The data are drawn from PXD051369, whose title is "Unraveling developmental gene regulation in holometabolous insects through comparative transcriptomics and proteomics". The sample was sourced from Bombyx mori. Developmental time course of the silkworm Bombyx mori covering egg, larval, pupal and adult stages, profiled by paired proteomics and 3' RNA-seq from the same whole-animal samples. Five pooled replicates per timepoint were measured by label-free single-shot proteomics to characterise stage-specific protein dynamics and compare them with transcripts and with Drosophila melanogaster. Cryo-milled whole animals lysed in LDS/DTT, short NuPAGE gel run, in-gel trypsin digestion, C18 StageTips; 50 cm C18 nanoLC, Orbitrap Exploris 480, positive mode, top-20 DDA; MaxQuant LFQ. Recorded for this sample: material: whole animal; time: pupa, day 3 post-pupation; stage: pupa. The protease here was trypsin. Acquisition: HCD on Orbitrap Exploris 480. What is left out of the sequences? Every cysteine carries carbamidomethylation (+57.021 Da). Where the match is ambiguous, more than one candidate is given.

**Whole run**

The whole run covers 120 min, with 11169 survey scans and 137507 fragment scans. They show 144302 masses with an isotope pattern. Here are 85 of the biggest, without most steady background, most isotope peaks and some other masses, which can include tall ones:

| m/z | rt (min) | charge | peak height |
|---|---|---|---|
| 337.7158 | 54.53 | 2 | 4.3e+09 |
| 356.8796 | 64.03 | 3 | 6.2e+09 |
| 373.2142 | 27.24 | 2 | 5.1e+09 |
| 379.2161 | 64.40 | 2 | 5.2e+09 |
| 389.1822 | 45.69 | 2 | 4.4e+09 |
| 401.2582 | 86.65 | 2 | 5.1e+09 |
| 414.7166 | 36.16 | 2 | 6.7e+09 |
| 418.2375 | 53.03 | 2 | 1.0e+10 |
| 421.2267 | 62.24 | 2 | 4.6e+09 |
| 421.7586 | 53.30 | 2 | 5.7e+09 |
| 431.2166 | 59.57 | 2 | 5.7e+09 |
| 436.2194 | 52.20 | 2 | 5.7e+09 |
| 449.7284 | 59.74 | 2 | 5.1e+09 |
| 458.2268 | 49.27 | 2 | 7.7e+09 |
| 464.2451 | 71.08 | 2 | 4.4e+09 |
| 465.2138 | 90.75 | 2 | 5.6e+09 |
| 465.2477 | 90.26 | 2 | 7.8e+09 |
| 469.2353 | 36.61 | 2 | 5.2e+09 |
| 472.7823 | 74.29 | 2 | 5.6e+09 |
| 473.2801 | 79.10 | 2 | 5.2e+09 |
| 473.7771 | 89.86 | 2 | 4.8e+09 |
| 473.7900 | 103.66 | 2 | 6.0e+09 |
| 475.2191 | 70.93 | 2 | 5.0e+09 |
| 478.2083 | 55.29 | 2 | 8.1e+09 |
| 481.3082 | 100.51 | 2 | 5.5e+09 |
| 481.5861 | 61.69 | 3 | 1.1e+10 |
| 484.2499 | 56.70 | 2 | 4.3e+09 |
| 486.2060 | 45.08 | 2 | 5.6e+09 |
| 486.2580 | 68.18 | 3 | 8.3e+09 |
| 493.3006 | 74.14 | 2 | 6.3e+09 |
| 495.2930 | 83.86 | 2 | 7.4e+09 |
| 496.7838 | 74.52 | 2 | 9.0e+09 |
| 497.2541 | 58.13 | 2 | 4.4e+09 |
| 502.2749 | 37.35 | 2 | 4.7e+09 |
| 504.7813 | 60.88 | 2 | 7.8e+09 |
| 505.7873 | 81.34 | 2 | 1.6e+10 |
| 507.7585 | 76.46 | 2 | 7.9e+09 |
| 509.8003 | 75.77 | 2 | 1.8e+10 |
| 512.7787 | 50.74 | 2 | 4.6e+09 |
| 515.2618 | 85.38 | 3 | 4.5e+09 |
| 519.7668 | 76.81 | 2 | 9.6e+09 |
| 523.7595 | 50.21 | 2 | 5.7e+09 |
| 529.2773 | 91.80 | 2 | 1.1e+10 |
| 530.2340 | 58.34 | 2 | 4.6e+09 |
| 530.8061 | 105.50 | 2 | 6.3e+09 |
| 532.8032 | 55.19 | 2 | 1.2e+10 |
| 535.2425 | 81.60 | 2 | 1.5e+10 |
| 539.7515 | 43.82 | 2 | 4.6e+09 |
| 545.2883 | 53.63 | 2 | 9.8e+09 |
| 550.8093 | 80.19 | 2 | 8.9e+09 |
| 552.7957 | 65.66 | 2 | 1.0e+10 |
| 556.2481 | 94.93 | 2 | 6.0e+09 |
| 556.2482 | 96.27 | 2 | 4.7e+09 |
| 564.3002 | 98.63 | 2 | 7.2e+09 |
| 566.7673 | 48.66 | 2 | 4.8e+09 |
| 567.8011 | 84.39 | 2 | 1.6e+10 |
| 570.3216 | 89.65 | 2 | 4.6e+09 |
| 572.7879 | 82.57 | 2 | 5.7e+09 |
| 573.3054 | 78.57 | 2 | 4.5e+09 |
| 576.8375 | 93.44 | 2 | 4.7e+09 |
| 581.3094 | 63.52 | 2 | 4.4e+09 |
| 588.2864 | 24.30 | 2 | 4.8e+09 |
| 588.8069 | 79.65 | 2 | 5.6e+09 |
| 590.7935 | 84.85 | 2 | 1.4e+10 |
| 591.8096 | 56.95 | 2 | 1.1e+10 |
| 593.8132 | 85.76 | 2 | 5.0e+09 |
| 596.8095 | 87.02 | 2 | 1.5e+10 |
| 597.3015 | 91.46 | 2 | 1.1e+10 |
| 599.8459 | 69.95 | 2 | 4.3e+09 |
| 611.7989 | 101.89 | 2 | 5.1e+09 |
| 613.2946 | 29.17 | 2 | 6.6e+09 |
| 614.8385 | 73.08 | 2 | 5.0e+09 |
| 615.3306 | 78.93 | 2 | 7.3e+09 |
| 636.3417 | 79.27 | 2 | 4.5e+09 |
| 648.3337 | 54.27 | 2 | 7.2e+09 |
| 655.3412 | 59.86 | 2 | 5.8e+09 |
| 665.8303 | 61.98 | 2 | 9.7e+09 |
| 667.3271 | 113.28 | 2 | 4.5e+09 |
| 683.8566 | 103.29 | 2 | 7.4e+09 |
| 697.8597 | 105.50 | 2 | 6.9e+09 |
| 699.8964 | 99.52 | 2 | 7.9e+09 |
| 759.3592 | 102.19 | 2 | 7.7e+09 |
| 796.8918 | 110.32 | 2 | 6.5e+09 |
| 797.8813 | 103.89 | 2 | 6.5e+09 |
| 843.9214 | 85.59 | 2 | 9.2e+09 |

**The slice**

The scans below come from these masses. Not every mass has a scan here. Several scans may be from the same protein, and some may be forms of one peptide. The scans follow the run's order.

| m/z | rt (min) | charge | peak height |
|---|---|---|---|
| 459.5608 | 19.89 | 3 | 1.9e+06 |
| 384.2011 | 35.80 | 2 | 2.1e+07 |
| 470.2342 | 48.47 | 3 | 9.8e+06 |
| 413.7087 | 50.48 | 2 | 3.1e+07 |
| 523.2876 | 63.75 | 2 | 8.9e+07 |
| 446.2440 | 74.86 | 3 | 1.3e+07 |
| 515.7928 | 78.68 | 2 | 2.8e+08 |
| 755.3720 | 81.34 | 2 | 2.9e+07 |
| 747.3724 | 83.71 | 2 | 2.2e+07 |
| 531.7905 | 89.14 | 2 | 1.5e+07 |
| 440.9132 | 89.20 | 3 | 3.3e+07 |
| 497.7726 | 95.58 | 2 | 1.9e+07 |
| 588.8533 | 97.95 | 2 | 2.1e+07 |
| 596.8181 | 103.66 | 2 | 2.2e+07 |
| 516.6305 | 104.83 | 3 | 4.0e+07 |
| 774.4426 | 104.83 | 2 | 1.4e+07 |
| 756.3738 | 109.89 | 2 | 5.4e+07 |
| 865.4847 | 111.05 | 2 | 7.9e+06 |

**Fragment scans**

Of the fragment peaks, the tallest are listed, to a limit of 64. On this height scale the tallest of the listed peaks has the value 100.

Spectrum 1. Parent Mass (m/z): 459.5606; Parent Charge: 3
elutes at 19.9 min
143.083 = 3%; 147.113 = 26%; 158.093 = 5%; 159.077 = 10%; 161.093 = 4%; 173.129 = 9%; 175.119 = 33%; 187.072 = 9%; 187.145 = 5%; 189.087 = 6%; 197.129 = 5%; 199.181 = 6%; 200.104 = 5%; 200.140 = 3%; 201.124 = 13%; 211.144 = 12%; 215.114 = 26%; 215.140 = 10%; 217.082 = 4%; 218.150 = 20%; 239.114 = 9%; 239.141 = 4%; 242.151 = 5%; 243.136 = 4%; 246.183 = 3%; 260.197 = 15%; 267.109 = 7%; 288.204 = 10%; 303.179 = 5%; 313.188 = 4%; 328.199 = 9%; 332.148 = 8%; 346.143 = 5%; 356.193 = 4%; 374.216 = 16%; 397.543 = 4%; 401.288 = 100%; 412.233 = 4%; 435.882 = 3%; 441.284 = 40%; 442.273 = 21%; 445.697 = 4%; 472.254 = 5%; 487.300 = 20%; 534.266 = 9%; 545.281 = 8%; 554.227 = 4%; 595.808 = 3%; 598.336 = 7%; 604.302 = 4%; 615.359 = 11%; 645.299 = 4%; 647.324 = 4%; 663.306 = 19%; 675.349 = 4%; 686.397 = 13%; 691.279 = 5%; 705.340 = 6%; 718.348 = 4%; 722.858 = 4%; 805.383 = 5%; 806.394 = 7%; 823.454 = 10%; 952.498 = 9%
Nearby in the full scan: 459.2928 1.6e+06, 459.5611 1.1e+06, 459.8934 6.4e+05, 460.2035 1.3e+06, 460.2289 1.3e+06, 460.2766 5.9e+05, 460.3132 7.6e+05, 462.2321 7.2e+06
Peak identities: y1 +R (175.119) | y2 +Q (303.179) | y3 +A (374.216) | y4 +L (487.300) | y5 +Q (615.359) | y6 +A (686.397) | y7 +H (823.454) | y7++ (412.233) | y8 +E (952.498) | y9++ +H (545.281) | y10++ +T (595.808) | y10+++ (397.543) | y11+++ +D (435.882) | b2 +AD (187.072) | b5 +THE (554.227) | b6 +H (691.279) | b6++ (346.143) | b8++ +AQ (445.697) | y1-NH3 (158.093) | y5-NH3 (598.336) | a2 (159.077) | int. AQL (313.188)
Likeliest peptide: ADTHEHAQLAQR, probability 0.99

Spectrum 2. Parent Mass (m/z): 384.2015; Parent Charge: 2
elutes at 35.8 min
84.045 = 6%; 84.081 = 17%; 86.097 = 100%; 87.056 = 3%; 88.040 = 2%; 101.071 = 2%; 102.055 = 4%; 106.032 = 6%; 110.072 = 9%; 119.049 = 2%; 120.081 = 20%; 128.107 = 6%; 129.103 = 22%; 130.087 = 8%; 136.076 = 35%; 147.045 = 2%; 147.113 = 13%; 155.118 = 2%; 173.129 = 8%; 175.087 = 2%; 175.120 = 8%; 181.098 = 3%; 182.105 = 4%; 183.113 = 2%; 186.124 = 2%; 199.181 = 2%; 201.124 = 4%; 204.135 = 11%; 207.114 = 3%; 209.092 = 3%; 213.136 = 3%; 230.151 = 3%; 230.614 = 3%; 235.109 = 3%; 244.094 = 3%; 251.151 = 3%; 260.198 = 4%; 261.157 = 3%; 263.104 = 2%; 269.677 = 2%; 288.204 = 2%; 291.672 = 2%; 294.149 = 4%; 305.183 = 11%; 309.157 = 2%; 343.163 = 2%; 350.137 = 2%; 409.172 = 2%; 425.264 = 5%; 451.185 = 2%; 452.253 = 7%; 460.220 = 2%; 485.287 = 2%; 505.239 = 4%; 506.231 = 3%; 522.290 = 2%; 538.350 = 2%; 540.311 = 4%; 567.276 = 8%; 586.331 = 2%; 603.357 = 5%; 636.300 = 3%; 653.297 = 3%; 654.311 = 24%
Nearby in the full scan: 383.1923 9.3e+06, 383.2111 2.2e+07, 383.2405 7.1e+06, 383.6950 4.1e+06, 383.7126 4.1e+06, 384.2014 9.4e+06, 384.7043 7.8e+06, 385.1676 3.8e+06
Peak identities: y1 +K (147.113) | y2 +G (204.135) | y3 +T (305.183) | y4 +F (452.253) | y5 +D (567.276) | y6 +S (654.311) | b2 +LS (201.124) | y1-H2O (129.103) | y1-NH3 (130.087) | y2-H2O (186.124) | y6-H2O (636.300) | b2-H2O (183.113) | a2 (173.129) | int. DF-CO (235.109) | int. DF (263.104) | int. SDF (350.137) | int. SDFT (451.185) | imm K-NH3 (84.081) | imm L/I (86.097) | imm D (88.040) | imm F (120.081)
Likeliest peptide: LSDFTGK, probability 0.99

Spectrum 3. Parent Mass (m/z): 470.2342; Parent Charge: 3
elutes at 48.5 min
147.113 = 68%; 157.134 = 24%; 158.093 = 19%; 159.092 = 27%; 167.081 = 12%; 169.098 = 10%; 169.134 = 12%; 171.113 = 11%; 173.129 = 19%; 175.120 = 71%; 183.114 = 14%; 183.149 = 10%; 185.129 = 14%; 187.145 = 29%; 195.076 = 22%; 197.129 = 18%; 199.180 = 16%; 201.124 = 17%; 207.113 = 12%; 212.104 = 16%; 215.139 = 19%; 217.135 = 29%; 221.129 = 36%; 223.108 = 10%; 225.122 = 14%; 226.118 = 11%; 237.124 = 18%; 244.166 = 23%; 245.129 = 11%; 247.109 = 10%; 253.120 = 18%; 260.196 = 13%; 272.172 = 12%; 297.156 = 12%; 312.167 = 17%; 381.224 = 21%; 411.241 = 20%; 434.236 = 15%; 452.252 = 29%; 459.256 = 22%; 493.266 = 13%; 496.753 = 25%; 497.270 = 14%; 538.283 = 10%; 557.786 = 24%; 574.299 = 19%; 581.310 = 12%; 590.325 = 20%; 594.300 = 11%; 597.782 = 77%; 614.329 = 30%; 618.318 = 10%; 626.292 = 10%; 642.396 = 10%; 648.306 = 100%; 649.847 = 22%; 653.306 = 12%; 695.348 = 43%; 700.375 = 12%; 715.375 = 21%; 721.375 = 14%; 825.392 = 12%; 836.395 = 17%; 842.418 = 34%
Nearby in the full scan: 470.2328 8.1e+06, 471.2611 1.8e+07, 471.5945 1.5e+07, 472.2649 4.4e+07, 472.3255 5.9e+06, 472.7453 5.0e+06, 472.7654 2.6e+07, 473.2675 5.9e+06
Peak identities: no assignments
Likeliest peptide: no reliable match

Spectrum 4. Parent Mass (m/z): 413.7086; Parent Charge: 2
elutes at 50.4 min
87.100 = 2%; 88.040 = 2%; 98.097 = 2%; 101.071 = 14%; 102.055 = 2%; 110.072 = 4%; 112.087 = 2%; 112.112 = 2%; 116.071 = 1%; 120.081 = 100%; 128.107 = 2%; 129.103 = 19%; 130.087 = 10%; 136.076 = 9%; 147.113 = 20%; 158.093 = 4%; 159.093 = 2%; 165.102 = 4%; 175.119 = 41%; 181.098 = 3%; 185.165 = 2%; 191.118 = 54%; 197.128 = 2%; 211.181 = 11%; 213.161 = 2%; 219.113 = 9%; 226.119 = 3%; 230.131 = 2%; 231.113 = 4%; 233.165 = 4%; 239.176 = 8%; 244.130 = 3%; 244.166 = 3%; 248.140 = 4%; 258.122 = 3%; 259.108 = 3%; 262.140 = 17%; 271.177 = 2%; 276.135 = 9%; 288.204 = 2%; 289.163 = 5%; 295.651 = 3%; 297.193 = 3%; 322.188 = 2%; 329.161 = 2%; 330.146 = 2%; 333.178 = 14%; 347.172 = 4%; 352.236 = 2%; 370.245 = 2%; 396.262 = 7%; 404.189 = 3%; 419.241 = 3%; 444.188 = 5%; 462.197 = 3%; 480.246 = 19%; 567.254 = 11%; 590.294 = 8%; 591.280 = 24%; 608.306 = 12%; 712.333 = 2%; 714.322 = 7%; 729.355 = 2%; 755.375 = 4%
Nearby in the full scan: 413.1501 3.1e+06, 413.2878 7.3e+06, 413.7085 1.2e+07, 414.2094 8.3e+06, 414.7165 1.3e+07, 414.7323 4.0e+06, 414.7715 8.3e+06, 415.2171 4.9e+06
Peak identities: y1 +K (147.113) | y2 +D (262.140) | y3 +A (333.178) | y4 +F (480.246) | y5 +Q (608.306) | y6 +F (755.375) | b2 +AF (219.113) | b3 +Q (347.172) | y1-H2O (129.103) | y1-NH3 (130.087) | y2-H2O (244.130) | y5-H2O (590.294) | y5-NH3 (591.280) | y5-H2O++ (295.651) | b3-H2O (329.161) | b3-NH3 (330.146) | a2 (191.118) | int. FQ-CO (248.140) | int. FQ (276.135) | int. QFAD (462.197) | imm D (88.040) | imm Q (101.071) | imm F (120.081)
Likeliest peptide: AFQFADK, probability 0.99

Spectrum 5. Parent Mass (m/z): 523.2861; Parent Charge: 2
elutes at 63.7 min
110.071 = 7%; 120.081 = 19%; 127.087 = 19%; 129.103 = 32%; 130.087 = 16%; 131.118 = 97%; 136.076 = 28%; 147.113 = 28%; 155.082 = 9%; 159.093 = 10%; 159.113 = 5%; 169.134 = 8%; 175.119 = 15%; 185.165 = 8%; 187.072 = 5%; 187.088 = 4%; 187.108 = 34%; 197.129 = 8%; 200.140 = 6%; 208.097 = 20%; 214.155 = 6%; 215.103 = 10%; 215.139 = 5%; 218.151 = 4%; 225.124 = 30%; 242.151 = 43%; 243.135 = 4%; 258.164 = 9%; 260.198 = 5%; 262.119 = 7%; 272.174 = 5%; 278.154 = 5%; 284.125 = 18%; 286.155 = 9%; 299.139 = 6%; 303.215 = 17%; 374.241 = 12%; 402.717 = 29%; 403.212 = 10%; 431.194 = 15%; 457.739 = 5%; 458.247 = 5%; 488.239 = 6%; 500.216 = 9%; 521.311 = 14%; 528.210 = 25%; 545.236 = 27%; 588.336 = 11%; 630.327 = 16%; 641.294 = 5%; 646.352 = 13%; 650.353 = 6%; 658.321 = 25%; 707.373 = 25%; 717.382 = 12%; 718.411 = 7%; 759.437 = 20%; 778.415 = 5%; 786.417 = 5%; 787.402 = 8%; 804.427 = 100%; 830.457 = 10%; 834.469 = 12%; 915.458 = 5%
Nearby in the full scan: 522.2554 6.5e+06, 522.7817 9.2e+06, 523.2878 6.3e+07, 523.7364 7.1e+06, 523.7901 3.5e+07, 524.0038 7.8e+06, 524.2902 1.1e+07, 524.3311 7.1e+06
Peak identities: y1 +K (147.113) | y2 +I (260.198) | y3 +N (374.241) | y4 +F (521.311) | y5 +E (650.353) | y6 +G (707.373) | y7 +P (804.427) | y7++ (402.717) | b2 +LQ (242.151) | y1-H2O (129.103) | y1-NH3 (130.087) | y7-H2O (786.417) | y7-NH3 (787.402) | y8-NH3 (915.458) | y8-H2O++ (457.739) | b2-NH3 (225.124) | a2 (214.155) | int. PGE (284.125) | int. PGEF (431.194) | int. PGEFN (545.236) | int. PGEFNI (658.321) | imm F (120.081)
Likeliest peptide: LQPGEFNIK, probability 0.99

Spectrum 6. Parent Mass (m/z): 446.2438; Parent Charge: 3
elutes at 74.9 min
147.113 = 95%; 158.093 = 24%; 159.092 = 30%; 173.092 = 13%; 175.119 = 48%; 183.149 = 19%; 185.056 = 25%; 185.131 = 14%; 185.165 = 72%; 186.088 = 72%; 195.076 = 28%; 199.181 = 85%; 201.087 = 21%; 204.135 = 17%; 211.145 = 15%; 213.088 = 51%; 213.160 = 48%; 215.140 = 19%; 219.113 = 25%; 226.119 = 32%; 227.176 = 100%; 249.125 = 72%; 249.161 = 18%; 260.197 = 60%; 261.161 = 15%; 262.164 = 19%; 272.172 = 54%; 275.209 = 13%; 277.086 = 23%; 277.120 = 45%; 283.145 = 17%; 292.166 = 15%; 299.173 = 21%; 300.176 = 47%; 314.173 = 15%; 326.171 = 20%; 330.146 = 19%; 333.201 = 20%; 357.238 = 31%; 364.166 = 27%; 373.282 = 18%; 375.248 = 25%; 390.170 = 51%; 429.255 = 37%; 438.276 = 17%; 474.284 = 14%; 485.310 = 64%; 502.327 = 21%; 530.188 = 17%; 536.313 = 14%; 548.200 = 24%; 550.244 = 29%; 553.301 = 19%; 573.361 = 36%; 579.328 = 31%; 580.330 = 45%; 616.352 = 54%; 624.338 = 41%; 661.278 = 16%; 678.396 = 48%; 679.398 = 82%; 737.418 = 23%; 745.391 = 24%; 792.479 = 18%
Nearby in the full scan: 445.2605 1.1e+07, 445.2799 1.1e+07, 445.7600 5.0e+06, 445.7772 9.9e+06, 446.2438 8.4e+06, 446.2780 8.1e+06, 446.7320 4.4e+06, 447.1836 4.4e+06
Peak identities: y1 +K (147.113) | y2 +K (275.209) | y3 +Y (438.276) | y4 +D (553.301) | y5 +A (624.338) | y6 +L (737.418) | y8++ +PL (474.284) | b2 +M(+15.99)E (277.086) | b3 +I (390.170) | b2-CH4SO (213.088) | b3-CH4SO (326.171) | b5-CH4SO (536.313)
Likeliest peptide: M(+15.99)EIPLLADYKK, probability 0.90

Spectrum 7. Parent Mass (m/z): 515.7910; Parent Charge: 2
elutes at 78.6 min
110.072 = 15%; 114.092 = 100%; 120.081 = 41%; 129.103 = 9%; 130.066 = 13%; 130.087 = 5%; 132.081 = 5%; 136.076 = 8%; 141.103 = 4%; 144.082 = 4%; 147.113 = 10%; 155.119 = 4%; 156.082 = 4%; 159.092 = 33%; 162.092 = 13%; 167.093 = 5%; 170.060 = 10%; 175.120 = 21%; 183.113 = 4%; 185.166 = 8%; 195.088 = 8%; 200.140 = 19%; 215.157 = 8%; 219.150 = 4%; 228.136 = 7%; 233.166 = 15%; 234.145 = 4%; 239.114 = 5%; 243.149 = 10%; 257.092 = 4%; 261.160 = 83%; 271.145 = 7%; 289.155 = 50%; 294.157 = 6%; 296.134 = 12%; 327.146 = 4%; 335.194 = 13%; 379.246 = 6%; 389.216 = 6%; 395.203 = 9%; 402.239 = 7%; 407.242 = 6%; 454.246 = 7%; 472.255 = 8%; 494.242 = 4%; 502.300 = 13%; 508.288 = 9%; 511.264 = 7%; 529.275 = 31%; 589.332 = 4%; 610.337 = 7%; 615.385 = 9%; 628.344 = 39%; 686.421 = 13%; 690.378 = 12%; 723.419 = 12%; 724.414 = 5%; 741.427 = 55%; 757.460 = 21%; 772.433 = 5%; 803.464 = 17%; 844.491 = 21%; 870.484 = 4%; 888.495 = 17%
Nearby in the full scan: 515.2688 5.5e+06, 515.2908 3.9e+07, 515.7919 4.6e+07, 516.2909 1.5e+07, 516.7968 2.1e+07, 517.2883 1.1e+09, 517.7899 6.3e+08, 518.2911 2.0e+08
Peak identities: y1 +R (175.120) | y3 +VD (389.216) | y4 +I (502.300) | y5 +I (615.385) | y6 +A (686.421) | y7 +A (757.460) | y8 +S (844.491) | b5 (529.275) | b7 +IV (741.427) | b3-H2O (327.146) | b5-H2O (511.264) | b7-H2O (723.419) | imm W (159.092)
Likeliest peptide: WSAAIIVDR, probability 0.99

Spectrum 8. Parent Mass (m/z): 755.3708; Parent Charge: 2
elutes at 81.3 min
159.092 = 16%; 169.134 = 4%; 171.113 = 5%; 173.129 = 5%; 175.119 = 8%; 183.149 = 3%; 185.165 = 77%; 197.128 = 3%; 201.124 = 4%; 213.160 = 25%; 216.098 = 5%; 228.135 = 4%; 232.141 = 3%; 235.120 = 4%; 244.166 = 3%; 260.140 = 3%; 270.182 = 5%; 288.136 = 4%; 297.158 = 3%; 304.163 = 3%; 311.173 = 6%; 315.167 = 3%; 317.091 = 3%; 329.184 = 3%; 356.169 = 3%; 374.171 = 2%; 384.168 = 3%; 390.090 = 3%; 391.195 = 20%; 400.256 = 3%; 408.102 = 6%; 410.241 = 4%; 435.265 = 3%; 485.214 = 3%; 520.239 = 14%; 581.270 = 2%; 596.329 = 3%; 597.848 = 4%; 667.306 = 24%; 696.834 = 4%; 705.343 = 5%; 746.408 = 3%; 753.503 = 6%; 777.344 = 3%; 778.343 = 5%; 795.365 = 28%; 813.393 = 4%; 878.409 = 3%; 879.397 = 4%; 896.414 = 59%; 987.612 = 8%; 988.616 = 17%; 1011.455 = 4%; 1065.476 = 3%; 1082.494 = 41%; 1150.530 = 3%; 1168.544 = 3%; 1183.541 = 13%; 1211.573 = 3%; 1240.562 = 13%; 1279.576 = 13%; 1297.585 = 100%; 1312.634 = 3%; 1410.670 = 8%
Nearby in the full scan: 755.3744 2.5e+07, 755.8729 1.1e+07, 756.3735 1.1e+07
Peak identities: no assignments
Likeliest peptide: no reliable match

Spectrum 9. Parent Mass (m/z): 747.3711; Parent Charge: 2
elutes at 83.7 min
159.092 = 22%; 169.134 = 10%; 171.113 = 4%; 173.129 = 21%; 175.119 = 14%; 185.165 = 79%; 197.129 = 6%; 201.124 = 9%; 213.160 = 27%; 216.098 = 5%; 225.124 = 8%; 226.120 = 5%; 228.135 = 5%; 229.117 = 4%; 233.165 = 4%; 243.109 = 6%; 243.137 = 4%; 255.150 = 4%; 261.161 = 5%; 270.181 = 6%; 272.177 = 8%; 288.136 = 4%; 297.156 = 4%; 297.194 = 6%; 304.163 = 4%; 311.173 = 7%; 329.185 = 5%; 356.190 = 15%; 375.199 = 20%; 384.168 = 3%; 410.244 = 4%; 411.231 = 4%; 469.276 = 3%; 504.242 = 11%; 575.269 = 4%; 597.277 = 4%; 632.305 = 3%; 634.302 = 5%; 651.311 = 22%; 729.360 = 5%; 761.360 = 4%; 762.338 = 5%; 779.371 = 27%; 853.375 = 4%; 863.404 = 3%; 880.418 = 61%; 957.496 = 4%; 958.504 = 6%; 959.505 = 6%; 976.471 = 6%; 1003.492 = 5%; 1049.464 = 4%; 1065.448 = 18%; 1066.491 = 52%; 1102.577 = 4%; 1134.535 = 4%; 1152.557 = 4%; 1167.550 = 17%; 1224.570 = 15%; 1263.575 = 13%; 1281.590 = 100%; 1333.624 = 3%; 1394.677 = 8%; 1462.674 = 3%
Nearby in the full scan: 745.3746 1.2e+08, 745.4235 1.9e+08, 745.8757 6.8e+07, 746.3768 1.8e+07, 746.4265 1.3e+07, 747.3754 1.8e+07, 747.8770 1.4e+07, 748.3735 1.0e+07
Peak identities: y2 +RE (304.163) | y3 +A (375.199) | y4 +E (504.242) | y5 +F (651.311) | y6 +Q (779.371) | y7 +T (880.418) | y8 +W (1066.491) | y9 +T (1167.550) | y10 +G (1224.570) | y11 +G (1281.590) | y12 +L (1394.677) | b2 +VL (213.160) | b3 +G (270.181) | y6-H2O (761.360) | y6-NH3 (762.338) | y8-NH3 (1049.464) | y9-H2O++ (575.269) | y11-H2O (1263.575) | b5-H2O (410.244) | a2 (185.165) | int. LG (171.113) | int. GGT (216.098) | int. LGG (228.135) | int. TW (288.136) | int. LGGT (329.185) | imm W (159.092)
Likeliest peptide: VLGGTWTQFEARE, probability 0.99

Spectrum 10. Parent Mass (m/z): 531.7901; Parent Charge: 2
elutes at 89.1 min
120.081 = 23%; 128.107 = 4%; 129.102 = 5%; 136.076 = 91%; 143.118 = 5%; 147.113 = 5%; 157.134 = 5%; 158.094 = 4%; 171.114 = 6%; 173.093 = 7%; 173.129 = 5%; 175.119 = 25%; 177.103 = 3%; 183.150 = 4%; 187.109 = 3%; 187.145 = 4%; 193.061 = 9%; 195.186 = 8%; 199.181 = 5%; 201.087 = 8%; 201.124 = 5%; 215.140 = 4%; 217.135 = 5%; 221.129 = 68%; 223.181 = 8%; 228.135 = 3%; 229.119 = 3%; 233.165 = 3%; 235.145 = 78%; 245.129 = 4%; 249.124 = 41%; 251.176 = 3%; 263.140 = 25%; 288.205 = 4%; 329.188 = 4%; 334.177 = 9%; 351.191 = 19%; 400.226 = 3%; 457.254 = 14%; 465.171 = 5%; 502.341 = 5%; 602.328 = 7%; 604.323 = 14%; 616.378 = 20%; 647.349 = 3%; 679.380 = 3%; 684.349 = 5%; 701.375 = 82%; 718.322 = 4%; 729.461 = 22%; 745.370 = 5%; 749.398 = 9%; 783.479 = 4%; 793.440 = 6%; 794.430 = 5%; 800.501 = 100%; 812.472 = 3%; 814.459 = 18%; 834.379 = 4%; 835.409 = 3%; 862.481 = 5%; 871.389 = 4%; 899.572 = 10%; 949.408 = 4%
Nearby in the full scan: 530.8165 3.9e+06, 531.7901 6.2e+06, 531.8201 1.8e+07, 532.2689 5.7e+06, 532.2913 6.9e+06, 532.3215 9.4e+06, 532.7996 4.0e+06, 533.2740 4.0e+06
Peak identities: y1 +R (175.119) | y5 (457.254) | y6 +F (604.323) | y7 +P (701.375) | y7++ (351.191) | y8 +L (814.459) | b2 +TF (249.124) | y1-NH3 (158.094) | y7-NH3 (684.349) | a2 (221.129) | imm F (120.081)
Likeliest peptide: TFLPFGAGPR, probability 0.99

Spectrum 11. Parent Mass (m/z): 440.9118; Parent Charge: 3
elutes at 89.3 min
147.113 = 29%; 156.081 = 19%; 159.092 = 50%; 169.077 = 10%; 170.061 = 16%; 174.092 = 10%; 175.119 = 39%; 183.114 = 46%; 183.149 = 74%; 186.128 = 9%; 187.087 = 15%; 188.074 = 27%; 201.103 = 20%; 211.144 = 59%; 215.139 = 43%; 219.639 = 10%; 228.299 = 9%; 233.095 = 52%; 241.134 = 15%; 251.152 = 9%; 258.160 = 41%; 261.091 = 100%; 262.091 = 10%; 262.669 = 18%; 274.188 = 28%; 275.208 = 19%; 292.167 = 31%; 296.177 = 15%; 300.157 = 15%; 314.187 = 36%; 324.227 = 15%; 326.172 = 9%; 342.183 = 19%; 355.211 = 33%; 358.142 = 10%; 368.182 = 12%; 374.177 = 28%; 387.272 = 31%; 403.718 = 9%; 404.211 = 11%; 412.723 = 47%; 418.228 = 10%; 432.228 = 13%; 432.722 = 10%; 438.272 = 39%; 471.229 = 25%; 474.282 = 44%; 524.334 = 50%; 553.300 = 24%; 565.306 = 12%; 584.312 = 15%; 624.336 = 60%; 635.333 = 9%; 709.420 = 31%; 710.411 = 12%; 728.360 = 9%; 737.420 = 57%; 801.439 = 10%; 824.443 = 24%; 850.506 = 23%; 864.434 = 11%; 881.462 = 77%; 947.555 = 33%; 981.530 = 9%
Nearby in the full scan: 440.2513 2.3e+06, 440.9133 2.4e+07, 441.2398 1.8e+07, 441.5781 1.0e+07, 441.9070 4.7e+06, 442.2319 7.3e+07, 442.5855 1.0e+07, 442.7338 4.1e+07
Compared with scan 6, the neutral mass is about 16.00 Da lighter. Shared peaks include scan 6's y1, y2, y3, y4, y5, y6 and y8++. Shifted by that mass: scan 6's b2 to 261.091, b3 to 374.177.
Peak identities: y1 +K (147.113) | y2 +K (275.208) | y3 +Y (438.272) | y3++ (219.639) | y4 +D (553.300) | y5 +A (624.336) | y6 +L (737.420) | y7 +L (850.506) | y8 +P (947.555) | y8++ (474.282) | b2 +ME (261.091) | b3 +I (374.177) | b4 +P (471.229) | b5 +L (584.312) | a2 (233.095) | int. LAD (300.157) | int. IPL (324.227)
Likeliest peptide: MEIPLLADYKK, probability 0.99

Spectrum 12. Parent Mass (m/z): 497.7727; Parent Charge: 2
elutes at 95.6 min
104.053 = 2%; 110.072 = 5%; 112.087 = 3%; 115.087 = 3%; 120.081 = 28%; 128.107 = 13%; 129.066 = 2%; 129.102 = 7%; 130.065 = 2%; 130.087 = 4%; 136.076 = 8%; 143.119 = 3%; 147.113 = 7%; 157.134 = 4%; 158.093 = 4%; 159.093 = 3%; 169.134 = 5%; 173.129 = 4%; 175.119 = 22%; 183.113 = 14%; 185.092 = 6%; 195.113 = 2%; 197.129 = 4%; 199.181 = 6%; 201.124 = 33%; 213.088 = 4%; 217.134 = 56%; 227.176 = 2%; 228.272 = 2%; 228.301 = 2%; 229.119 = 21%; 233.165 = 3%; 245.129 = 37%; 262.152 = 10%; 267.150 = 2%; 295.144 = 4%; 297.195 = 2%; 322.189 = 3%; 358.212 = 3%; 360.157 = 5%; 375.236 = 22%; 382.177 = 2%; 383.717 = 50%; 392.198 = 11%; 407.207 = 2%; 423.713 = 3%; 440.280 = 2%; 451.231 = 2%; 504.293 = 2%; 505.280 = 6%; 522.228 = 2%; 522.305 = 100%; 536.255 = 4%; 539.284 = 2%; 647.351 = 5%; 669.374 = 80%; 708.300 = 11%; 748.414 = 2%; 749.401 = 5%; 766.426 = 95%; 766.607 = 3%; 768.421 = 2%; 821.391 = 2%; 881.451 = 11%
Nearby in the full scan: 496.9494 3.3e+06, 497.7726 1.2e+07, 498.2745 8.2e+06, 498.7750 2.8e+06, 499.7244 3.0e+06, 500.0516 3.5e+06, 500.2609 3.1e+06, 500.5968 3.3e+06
Peak identities: y1 +R (175.119) | y2 +S (262.152) | y3 +L (375.236) | y4 +F (522.305) | y5 +F (669.374) | y6 +P (766.426) | y6++ (383.717) | y7 +D (881.451) | b2 +ID (229.119) | y1-NH3 (158.093) | y3-NH3 (358.212) | y4-H2O (504.293) | y4-NH3 (505.280) | y6-H2O (748.414) | y6-NH3 (749.401) | a2 (201.124) | int. DP-CO (185.092) | int. DP (213.088) | int. PF-CO (217.134) | int. PF (245.129) | int. FF-CO (267.150) | int. FF (295.144) | int. DPF (360.157) | int. PFF (392.198) | imm R-NH3 (112.087) | imm F (120.081)
Likeliest peptide: IDPFFLSR, probability 0.99

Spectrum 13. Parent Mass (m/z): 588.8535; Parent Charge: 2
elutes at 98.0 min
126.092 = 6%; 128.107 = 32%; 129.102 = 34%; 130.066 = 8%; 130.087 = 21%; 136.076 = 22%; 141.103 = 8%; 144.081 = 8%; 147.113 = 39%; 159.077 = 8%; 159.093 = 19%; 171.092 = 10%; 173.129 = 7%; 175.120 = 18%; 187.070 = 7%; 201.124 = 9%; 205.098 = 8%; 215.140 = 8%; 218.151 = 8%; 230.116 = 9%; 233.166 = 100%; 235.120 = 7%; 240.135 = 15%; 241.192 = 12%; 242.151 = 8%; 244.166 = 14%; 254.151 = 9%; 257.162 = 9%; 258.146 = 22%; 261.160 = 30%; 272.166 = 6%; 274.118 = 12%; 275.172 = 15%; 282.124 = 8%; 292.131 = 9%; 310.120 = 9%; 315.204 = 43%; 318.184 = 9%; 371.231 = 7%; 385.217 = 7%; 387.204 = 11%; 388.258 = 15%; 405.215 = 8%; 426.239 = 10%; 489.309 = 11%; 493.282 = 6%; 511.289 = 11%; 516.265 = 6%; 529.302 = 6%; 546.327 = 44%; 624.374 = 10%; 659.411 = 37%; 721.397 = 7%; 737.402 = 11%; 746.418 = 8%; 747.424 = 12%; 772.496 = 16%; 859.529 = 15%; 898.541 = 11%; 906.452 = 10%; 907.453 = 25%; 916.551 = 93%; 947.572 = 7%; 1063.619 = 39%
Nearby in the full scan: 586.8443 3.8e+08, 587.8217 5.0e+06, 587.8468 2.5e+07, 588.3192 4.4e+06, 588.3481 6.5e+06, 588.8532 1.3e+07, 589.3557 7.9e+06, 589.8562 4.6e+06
Peak identities: y1 +K (147.113) | y2 +Q (275.172) | y3 +L (388.258) | y4 +T (489.309) | y5 +G (546.327) | y6 +L (659.411) | y7 +L (772.496) | y8 +S (859.529) | y9 +G (916.551) | y10 +F (1063.619) | b2 +IF (261.160) | b3 +G (318.184) | b4 +S (405.215) | y1-H2O (129.102) | y1-NH3 (130.087) | y2-H2O (257.162) | y2-NH3 (258.146) | y3-NH3 (371.231) | y5-NH3 (529.302) | y9-H2O (898.541) | b4-H2O (387.204) | a2 (233.166) | int. GT (159.077) | int. SL-CO (173.129) | int. SL (201.124) | int. FG (205.098) | int. TL (215.140) | int. LQ (242.151) | int. FGS-H2O (274.118) | int. FGS (292.131)
Likeliest peptide: IFGSLLGTLQK, probability 0.99

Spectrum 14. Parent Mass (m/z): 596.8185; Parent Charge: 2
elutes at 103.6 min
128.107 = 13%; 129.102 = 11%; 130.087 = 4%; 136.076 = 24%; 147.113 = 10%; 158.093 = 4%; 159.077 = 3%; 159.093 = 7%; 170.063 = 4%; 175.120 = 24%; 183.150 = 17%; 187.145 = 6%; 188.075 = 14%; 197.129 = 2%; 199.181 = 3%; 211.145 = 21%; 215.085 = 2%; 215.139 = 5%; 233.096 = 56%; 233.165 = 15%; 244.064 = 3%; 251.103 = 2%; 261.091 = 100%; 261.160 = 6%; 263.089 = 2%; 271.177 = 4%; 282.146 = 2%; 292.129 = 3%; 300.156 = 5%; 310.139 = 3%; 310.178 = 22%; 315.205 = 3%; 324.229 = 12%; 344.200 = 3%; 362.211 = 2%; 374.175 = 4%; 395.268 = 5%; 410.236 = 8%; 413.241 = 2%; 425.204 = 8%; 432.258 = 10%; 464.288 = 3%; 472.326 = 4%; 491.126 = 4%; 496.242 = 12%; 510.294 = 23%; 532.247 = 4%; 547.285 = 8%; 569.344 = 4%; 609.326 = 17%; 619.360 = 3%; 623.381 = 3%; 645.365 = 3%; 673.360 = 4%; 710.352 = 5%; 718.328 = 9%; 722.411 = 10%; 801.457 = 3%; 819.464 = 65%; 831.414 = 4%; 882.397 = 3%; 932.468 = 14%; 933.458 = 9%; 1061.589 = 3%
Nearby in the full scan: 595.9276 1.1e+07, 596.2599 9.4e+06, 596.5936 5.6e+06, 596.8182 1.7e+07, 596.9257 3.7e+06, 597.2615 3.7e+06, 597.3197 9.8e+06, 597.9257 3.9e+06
Against scan 11, this peptide measures about 128.09 Da lighter. Recurring here: that scan's b2, b3 and y1. Shifted by that mass: scan 11's y3 to 310.178 (y2 here), y4 to 425.204 (y3 here), y5 to 496.242 (y4 here), y6 to 609.326 (y5 here), y7 to 722.411 (y6 here).
Peak identities: y1 +K (147.113) | y2 +Y (310.178) | y3 +D (425.204) | y4 +A (496.242) | y5 +L (609.326) | y6 +L (722.411) | y7 +P (819.464) | y7++ (410.236) | y9 +EI (1061.589) | b2 +ME (261.091) | b3 +I (374.175) | y1-H2O (129.102) | y1-NH3 (130.087) | y7-H2O (801.457) | a2 (233.096) | int. IP-CO (183.150) | int. IP (211.145) | int. LAD (300.156) | int. IPL (324.229) | int. PLLA (395.268) | int. LLAD (413.241) | int. PLLAD (510.294) | int. PLLADY (673.360) | imm Y (136.076)
Likeliest peptide: MEIPLLADYK, probability 0.99
Looks chimeric with: FITLWENNR, 2+, precursor 596.81. Ions: y1 (175.120) | b2 (261.160) | b3 (362.211) | y4 (532.247) | y5 (718.328) | y6 (831.414)

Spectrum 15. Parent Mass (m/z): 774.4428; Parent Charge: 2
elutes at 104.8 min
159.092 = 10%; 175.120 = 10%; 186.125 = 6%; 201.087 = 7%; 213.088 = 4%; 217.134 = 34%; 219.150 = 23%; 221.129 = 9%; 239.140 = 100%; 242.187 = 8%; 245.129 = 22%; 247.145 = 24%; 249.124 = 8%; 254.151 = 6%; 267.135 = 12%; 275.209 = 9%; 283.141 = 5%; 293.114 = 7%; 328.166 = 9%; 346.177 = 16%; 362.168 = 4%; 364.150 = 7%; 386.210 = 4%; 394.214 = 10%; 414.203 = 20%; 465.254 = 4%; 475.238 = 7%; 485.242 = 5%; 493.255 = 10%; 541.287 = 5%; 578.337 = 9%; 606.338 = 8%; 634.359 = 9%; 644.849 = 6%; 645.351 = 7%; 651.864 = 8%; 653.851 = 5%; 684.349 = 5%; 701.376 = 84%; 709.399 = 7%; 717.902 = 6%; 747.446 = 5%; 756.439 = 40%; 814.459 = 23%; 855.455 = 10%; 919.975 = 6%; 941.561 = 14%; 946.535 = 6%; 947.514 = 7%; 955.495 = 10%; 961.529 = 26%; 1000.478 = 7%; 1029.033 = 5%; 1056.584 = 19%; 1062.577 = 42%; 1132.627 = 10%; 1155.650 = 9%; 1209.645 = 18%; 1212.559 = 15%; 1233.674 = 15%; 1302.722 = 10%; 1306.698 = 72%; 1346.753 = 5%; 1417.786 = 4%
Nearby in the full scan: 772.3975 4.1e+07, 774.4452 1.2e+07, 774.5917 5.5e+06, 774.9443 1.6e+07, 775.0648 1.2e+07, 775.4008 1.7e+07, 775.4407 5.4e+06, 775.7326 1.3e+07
Compared with scan 10, this peptide measures about 485.31 Da heavier. Recurring here: scan 10's y1, y7 and y8.
Peak identities: y1 +R (175.120) | y7 (701.376) | y8 +L (814.459) | y9 +F (961.529) | y10 +T (1062.577) | y11 +F (1209.645) | y12 +P (1306.698) | y12++ (653.851) | y13++ +K (717.902) | b2 +IK (242.187) | y7-NH3 (684.349) | y12-H2O++ (644.849) | int. GAGP (283.141) | int. PFT-H2O (328.166) | int. PFT (346.177) | y12-H2O++ isotope (645.351)
Likeliest peptide: IKPFTFLPFGAGPR, probability 0.99

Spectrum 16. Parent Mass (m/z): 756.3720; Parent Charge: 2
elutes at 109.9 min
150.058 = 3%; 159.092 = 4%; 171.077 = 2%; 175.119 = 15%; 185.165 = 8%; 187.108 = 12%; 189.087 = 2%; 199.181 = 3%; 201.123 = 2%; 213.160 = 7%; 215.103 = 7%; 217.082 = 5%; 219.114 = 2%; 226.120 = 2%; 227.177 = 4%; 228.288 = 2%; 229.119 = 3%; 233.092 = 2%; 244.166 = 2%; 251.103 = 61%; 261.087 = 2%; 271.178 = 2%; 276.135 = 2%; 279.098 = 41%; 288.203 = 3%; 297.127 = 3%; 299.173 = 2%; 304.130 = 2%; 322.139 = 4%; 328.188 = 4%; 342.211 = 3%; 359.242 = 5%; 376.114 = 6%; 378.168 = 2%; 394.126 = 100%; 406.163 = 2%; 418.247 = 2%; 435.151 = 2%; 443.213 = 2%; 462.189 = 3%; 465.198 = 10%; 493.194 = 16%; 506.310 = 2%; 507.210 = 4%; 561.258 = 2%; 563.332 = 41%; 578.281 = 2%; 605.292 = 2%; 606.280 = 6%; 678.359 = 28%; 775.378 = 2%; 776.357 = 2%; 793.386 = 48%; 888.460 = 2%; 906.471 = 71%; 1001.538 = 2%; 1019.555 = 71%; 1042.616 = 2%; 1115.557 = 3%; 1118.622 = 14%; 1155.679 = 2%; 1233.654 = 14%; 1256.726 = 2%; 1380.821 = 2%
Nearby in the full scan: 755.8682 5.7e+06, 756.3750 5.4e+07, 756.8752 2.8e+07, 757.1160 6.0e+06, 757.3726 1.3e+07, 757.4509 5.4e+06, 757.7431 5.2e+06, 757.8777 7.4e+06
Peak identities: y1 +R (175.119) | y2 +L (288.203) | y3 +A (359.242) | y4 +F (506.310) | y5 +G (563.332) | y6 +D (678.359) | y7 +D (793.386) | y8 +L (906.471) | y9 +L (1019.555) | y10 +V (1118.622) | y11 +D (1233.654) | b2 +DY (279.098) | b3 +D (394.126) | b4 +V (493.194) | b5 +L (606.280) | y2-NH3 (271.178) | y3-NH3 (342.211) | y7-H2O (775.378) | y7-NH3 (776.357) | y8-H2O (888.460) | y9-H2O (1001.538) | b2-H2O (261.087) | b3-H2O (376.114) | a2 (251.103) | a4 (465.198) | a5 (578.281) | int. VL-CO (185.165) | int. DV-CO (187.108) | int. LL-CO (199.181) | int. LD-CO (201.123) | int. VL (213.160) | int. DV (215.103) | int. FA (219.114) | int. LL (227.177) | int. LD (229.119) | int. GFA (276.135) | int. DVL (328.188) | int. YDV (378.168) | int. DDGF (435.151)
Likeliest peptide: DYDVLLDDGFALR, probability 0.99

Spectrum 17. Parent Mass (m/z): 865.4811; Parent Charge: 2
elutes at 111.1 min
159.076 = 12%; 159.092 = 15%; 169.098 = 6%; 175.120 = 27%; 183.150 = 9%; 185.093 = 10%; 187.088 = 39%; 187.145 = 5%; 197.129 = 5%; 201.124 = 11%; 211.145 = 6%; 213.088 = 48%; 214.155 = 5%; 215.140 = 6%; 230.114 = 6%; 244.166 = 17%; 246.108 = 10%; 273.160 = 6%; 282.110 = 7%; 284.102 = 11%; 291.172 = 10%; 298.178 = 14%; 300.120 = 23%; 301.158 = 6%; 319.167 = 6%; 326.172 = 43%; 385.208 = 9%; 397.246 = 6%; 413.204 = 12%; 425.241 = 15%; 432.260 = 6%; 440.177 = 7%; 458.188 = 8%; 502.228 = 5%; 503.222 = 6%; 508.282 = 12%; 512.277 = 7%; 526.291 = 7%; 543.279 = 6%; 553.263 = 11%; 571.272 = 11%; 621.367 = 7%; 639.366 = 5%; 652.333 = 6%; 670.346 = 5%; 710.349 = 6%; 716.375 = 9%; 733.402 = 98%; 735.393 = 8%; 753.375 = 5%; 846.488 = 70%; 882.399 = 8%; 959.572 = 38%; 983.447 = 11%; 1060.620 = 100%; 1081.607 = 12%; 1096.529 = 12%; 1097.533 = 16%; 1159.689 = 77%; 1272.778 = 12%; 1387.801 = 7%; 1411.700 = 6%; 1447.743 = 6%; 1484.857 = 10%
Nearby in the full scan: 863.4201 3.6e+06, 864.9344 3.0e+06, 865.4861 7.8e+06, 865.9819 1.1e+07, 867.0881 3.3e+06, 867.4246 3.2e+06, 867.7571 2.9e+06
Peak identities: y1 +R (175.120) | y6 (733.402) | y7 +L (846.488) | y8 +I (959.572) | y9 +T (1060.620) | y10 +V (1159.689) | y11 +I (1272.778) | y12 +D (1387.801) | y13 +P (1484.857) | b2 +SA (159.076) | b3 +S (246.108) | b5 +PD (458.188) | b6 +I (571.272) | b7 +V (670.346) | y6-NH3 (716.375) | b5-H2O (440.177) | b6-H2O (553.263) | b7-H2O (652.333) | b8-H2O (753.375) | a6 (543.279) | int. LP-CO (183.150) | int. SP (185.093) | int. TI-CO (187.145) | int. TI-H2O (197.129) | int. VT (201.124) | int. LP (211.145) | int. PD (213.088) | int. TI (215.140) | int. SPD-H2O (282.110) | int. SPD (300.120) | int. PDI (326.172) | int. SPDI (413.204) | int. PDIV (425.241) | int. PDIVT (526.291)
Likeliest peptide: SASPDIVTILPFSQVR, probability 0.99

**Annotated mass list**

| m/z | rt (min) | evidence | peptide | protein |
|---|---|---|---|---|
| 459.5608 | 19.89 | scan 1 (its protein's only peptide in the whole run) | ADTHEHAQLAQR | Unconventional myosin-XVIIIa (A0A8R2M1U0) (rests on one peptide) |
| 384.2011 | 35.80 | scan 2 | LSDFTGK | thioredoxin-dependent peroxiredoxin (Q1HPQ1) |
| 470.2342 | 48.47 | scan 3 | unassigned | - |
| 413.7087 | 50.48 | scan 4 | AFQFADK | thioredoxin-dependent peroxiredoxin (Q1HPQ1) |
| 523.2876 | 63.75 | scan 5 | LQPGEFNIK | CYP9G3 |
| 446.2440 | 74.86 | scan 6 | M(+15.99)EIPLLADYKK | thioredoxin-dependent peroxiredoxin (Q1HPQ1) |
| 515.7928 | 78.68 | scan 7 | WSAAIIVDR | CYP9G3 |
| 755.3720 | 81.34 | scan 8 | unassigned | - |
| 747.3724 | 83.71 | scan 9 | VLGGTWTQFEARE | CYP9G3 |
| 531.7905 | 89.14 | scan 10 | TFLPFGAGPR | CYP9G3 |
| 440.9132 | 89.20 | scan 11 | MEIPLLADYKK | thioredoxin-dependent peroxiredoxin (Q1HPQ1) |
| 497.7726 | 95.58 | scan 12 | IDPFFLSR | Inosine/uridine-preferring nucleoside hydrolase domain-containing protein (A0A8R2HQ87) |
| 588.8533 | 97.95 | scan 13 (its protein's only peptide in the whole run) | IFGSLLGTLQK | Pinin/SDK/MemA protein domain-containing protein (A0A8R2ALQ7) (rests on one peptide) |
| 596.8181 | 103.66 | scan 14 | MEIPLLADYK | thioredoxin-dependent peroxiredoxin (Q1HPQ1) |
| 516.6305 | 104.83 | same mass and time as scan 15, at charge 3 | IKPFTFLPFGAGPR | CYP9G3 |
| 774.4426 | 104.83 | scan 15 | IKPFTFLPFGAGPR | CYP9G3 |
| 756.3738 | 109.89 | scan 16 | DYDVLLDDGFALR | thioredoxin-dependent peroxiredoxin (Q1HPQ1) |
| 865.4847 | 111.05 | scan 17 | SASPDIVTILPFSQVR | Inosine/uridine-preferring nucleoside hydrolase domain-containing protein (A0A8R2HQ87) |

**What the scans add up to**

- Scans 2, 4, 6, 11, 14 and 16: 5 peptides of thioredoxin-dependent peroxiredoxin (Q1HPQ1). These scans cover residues 58-64, 127-137, 142-154 and 188-194 of its 227 residues.
- Scans 5, 7, 9, 10 and 15: 5 peptides of unspecific monooxygenase (CYP9G3, B1AAB3). These scans cover residues 387-395, 454-467 and 504-525 of its 525 residues.
- Scans 12 and 17: 2 peptides of Inosine/uridine-preferring nucleoside hydrolase domain-containing protein (A0A8R2HQ87). These scans cover residues 182-189 and 225-240 of its 348 residues.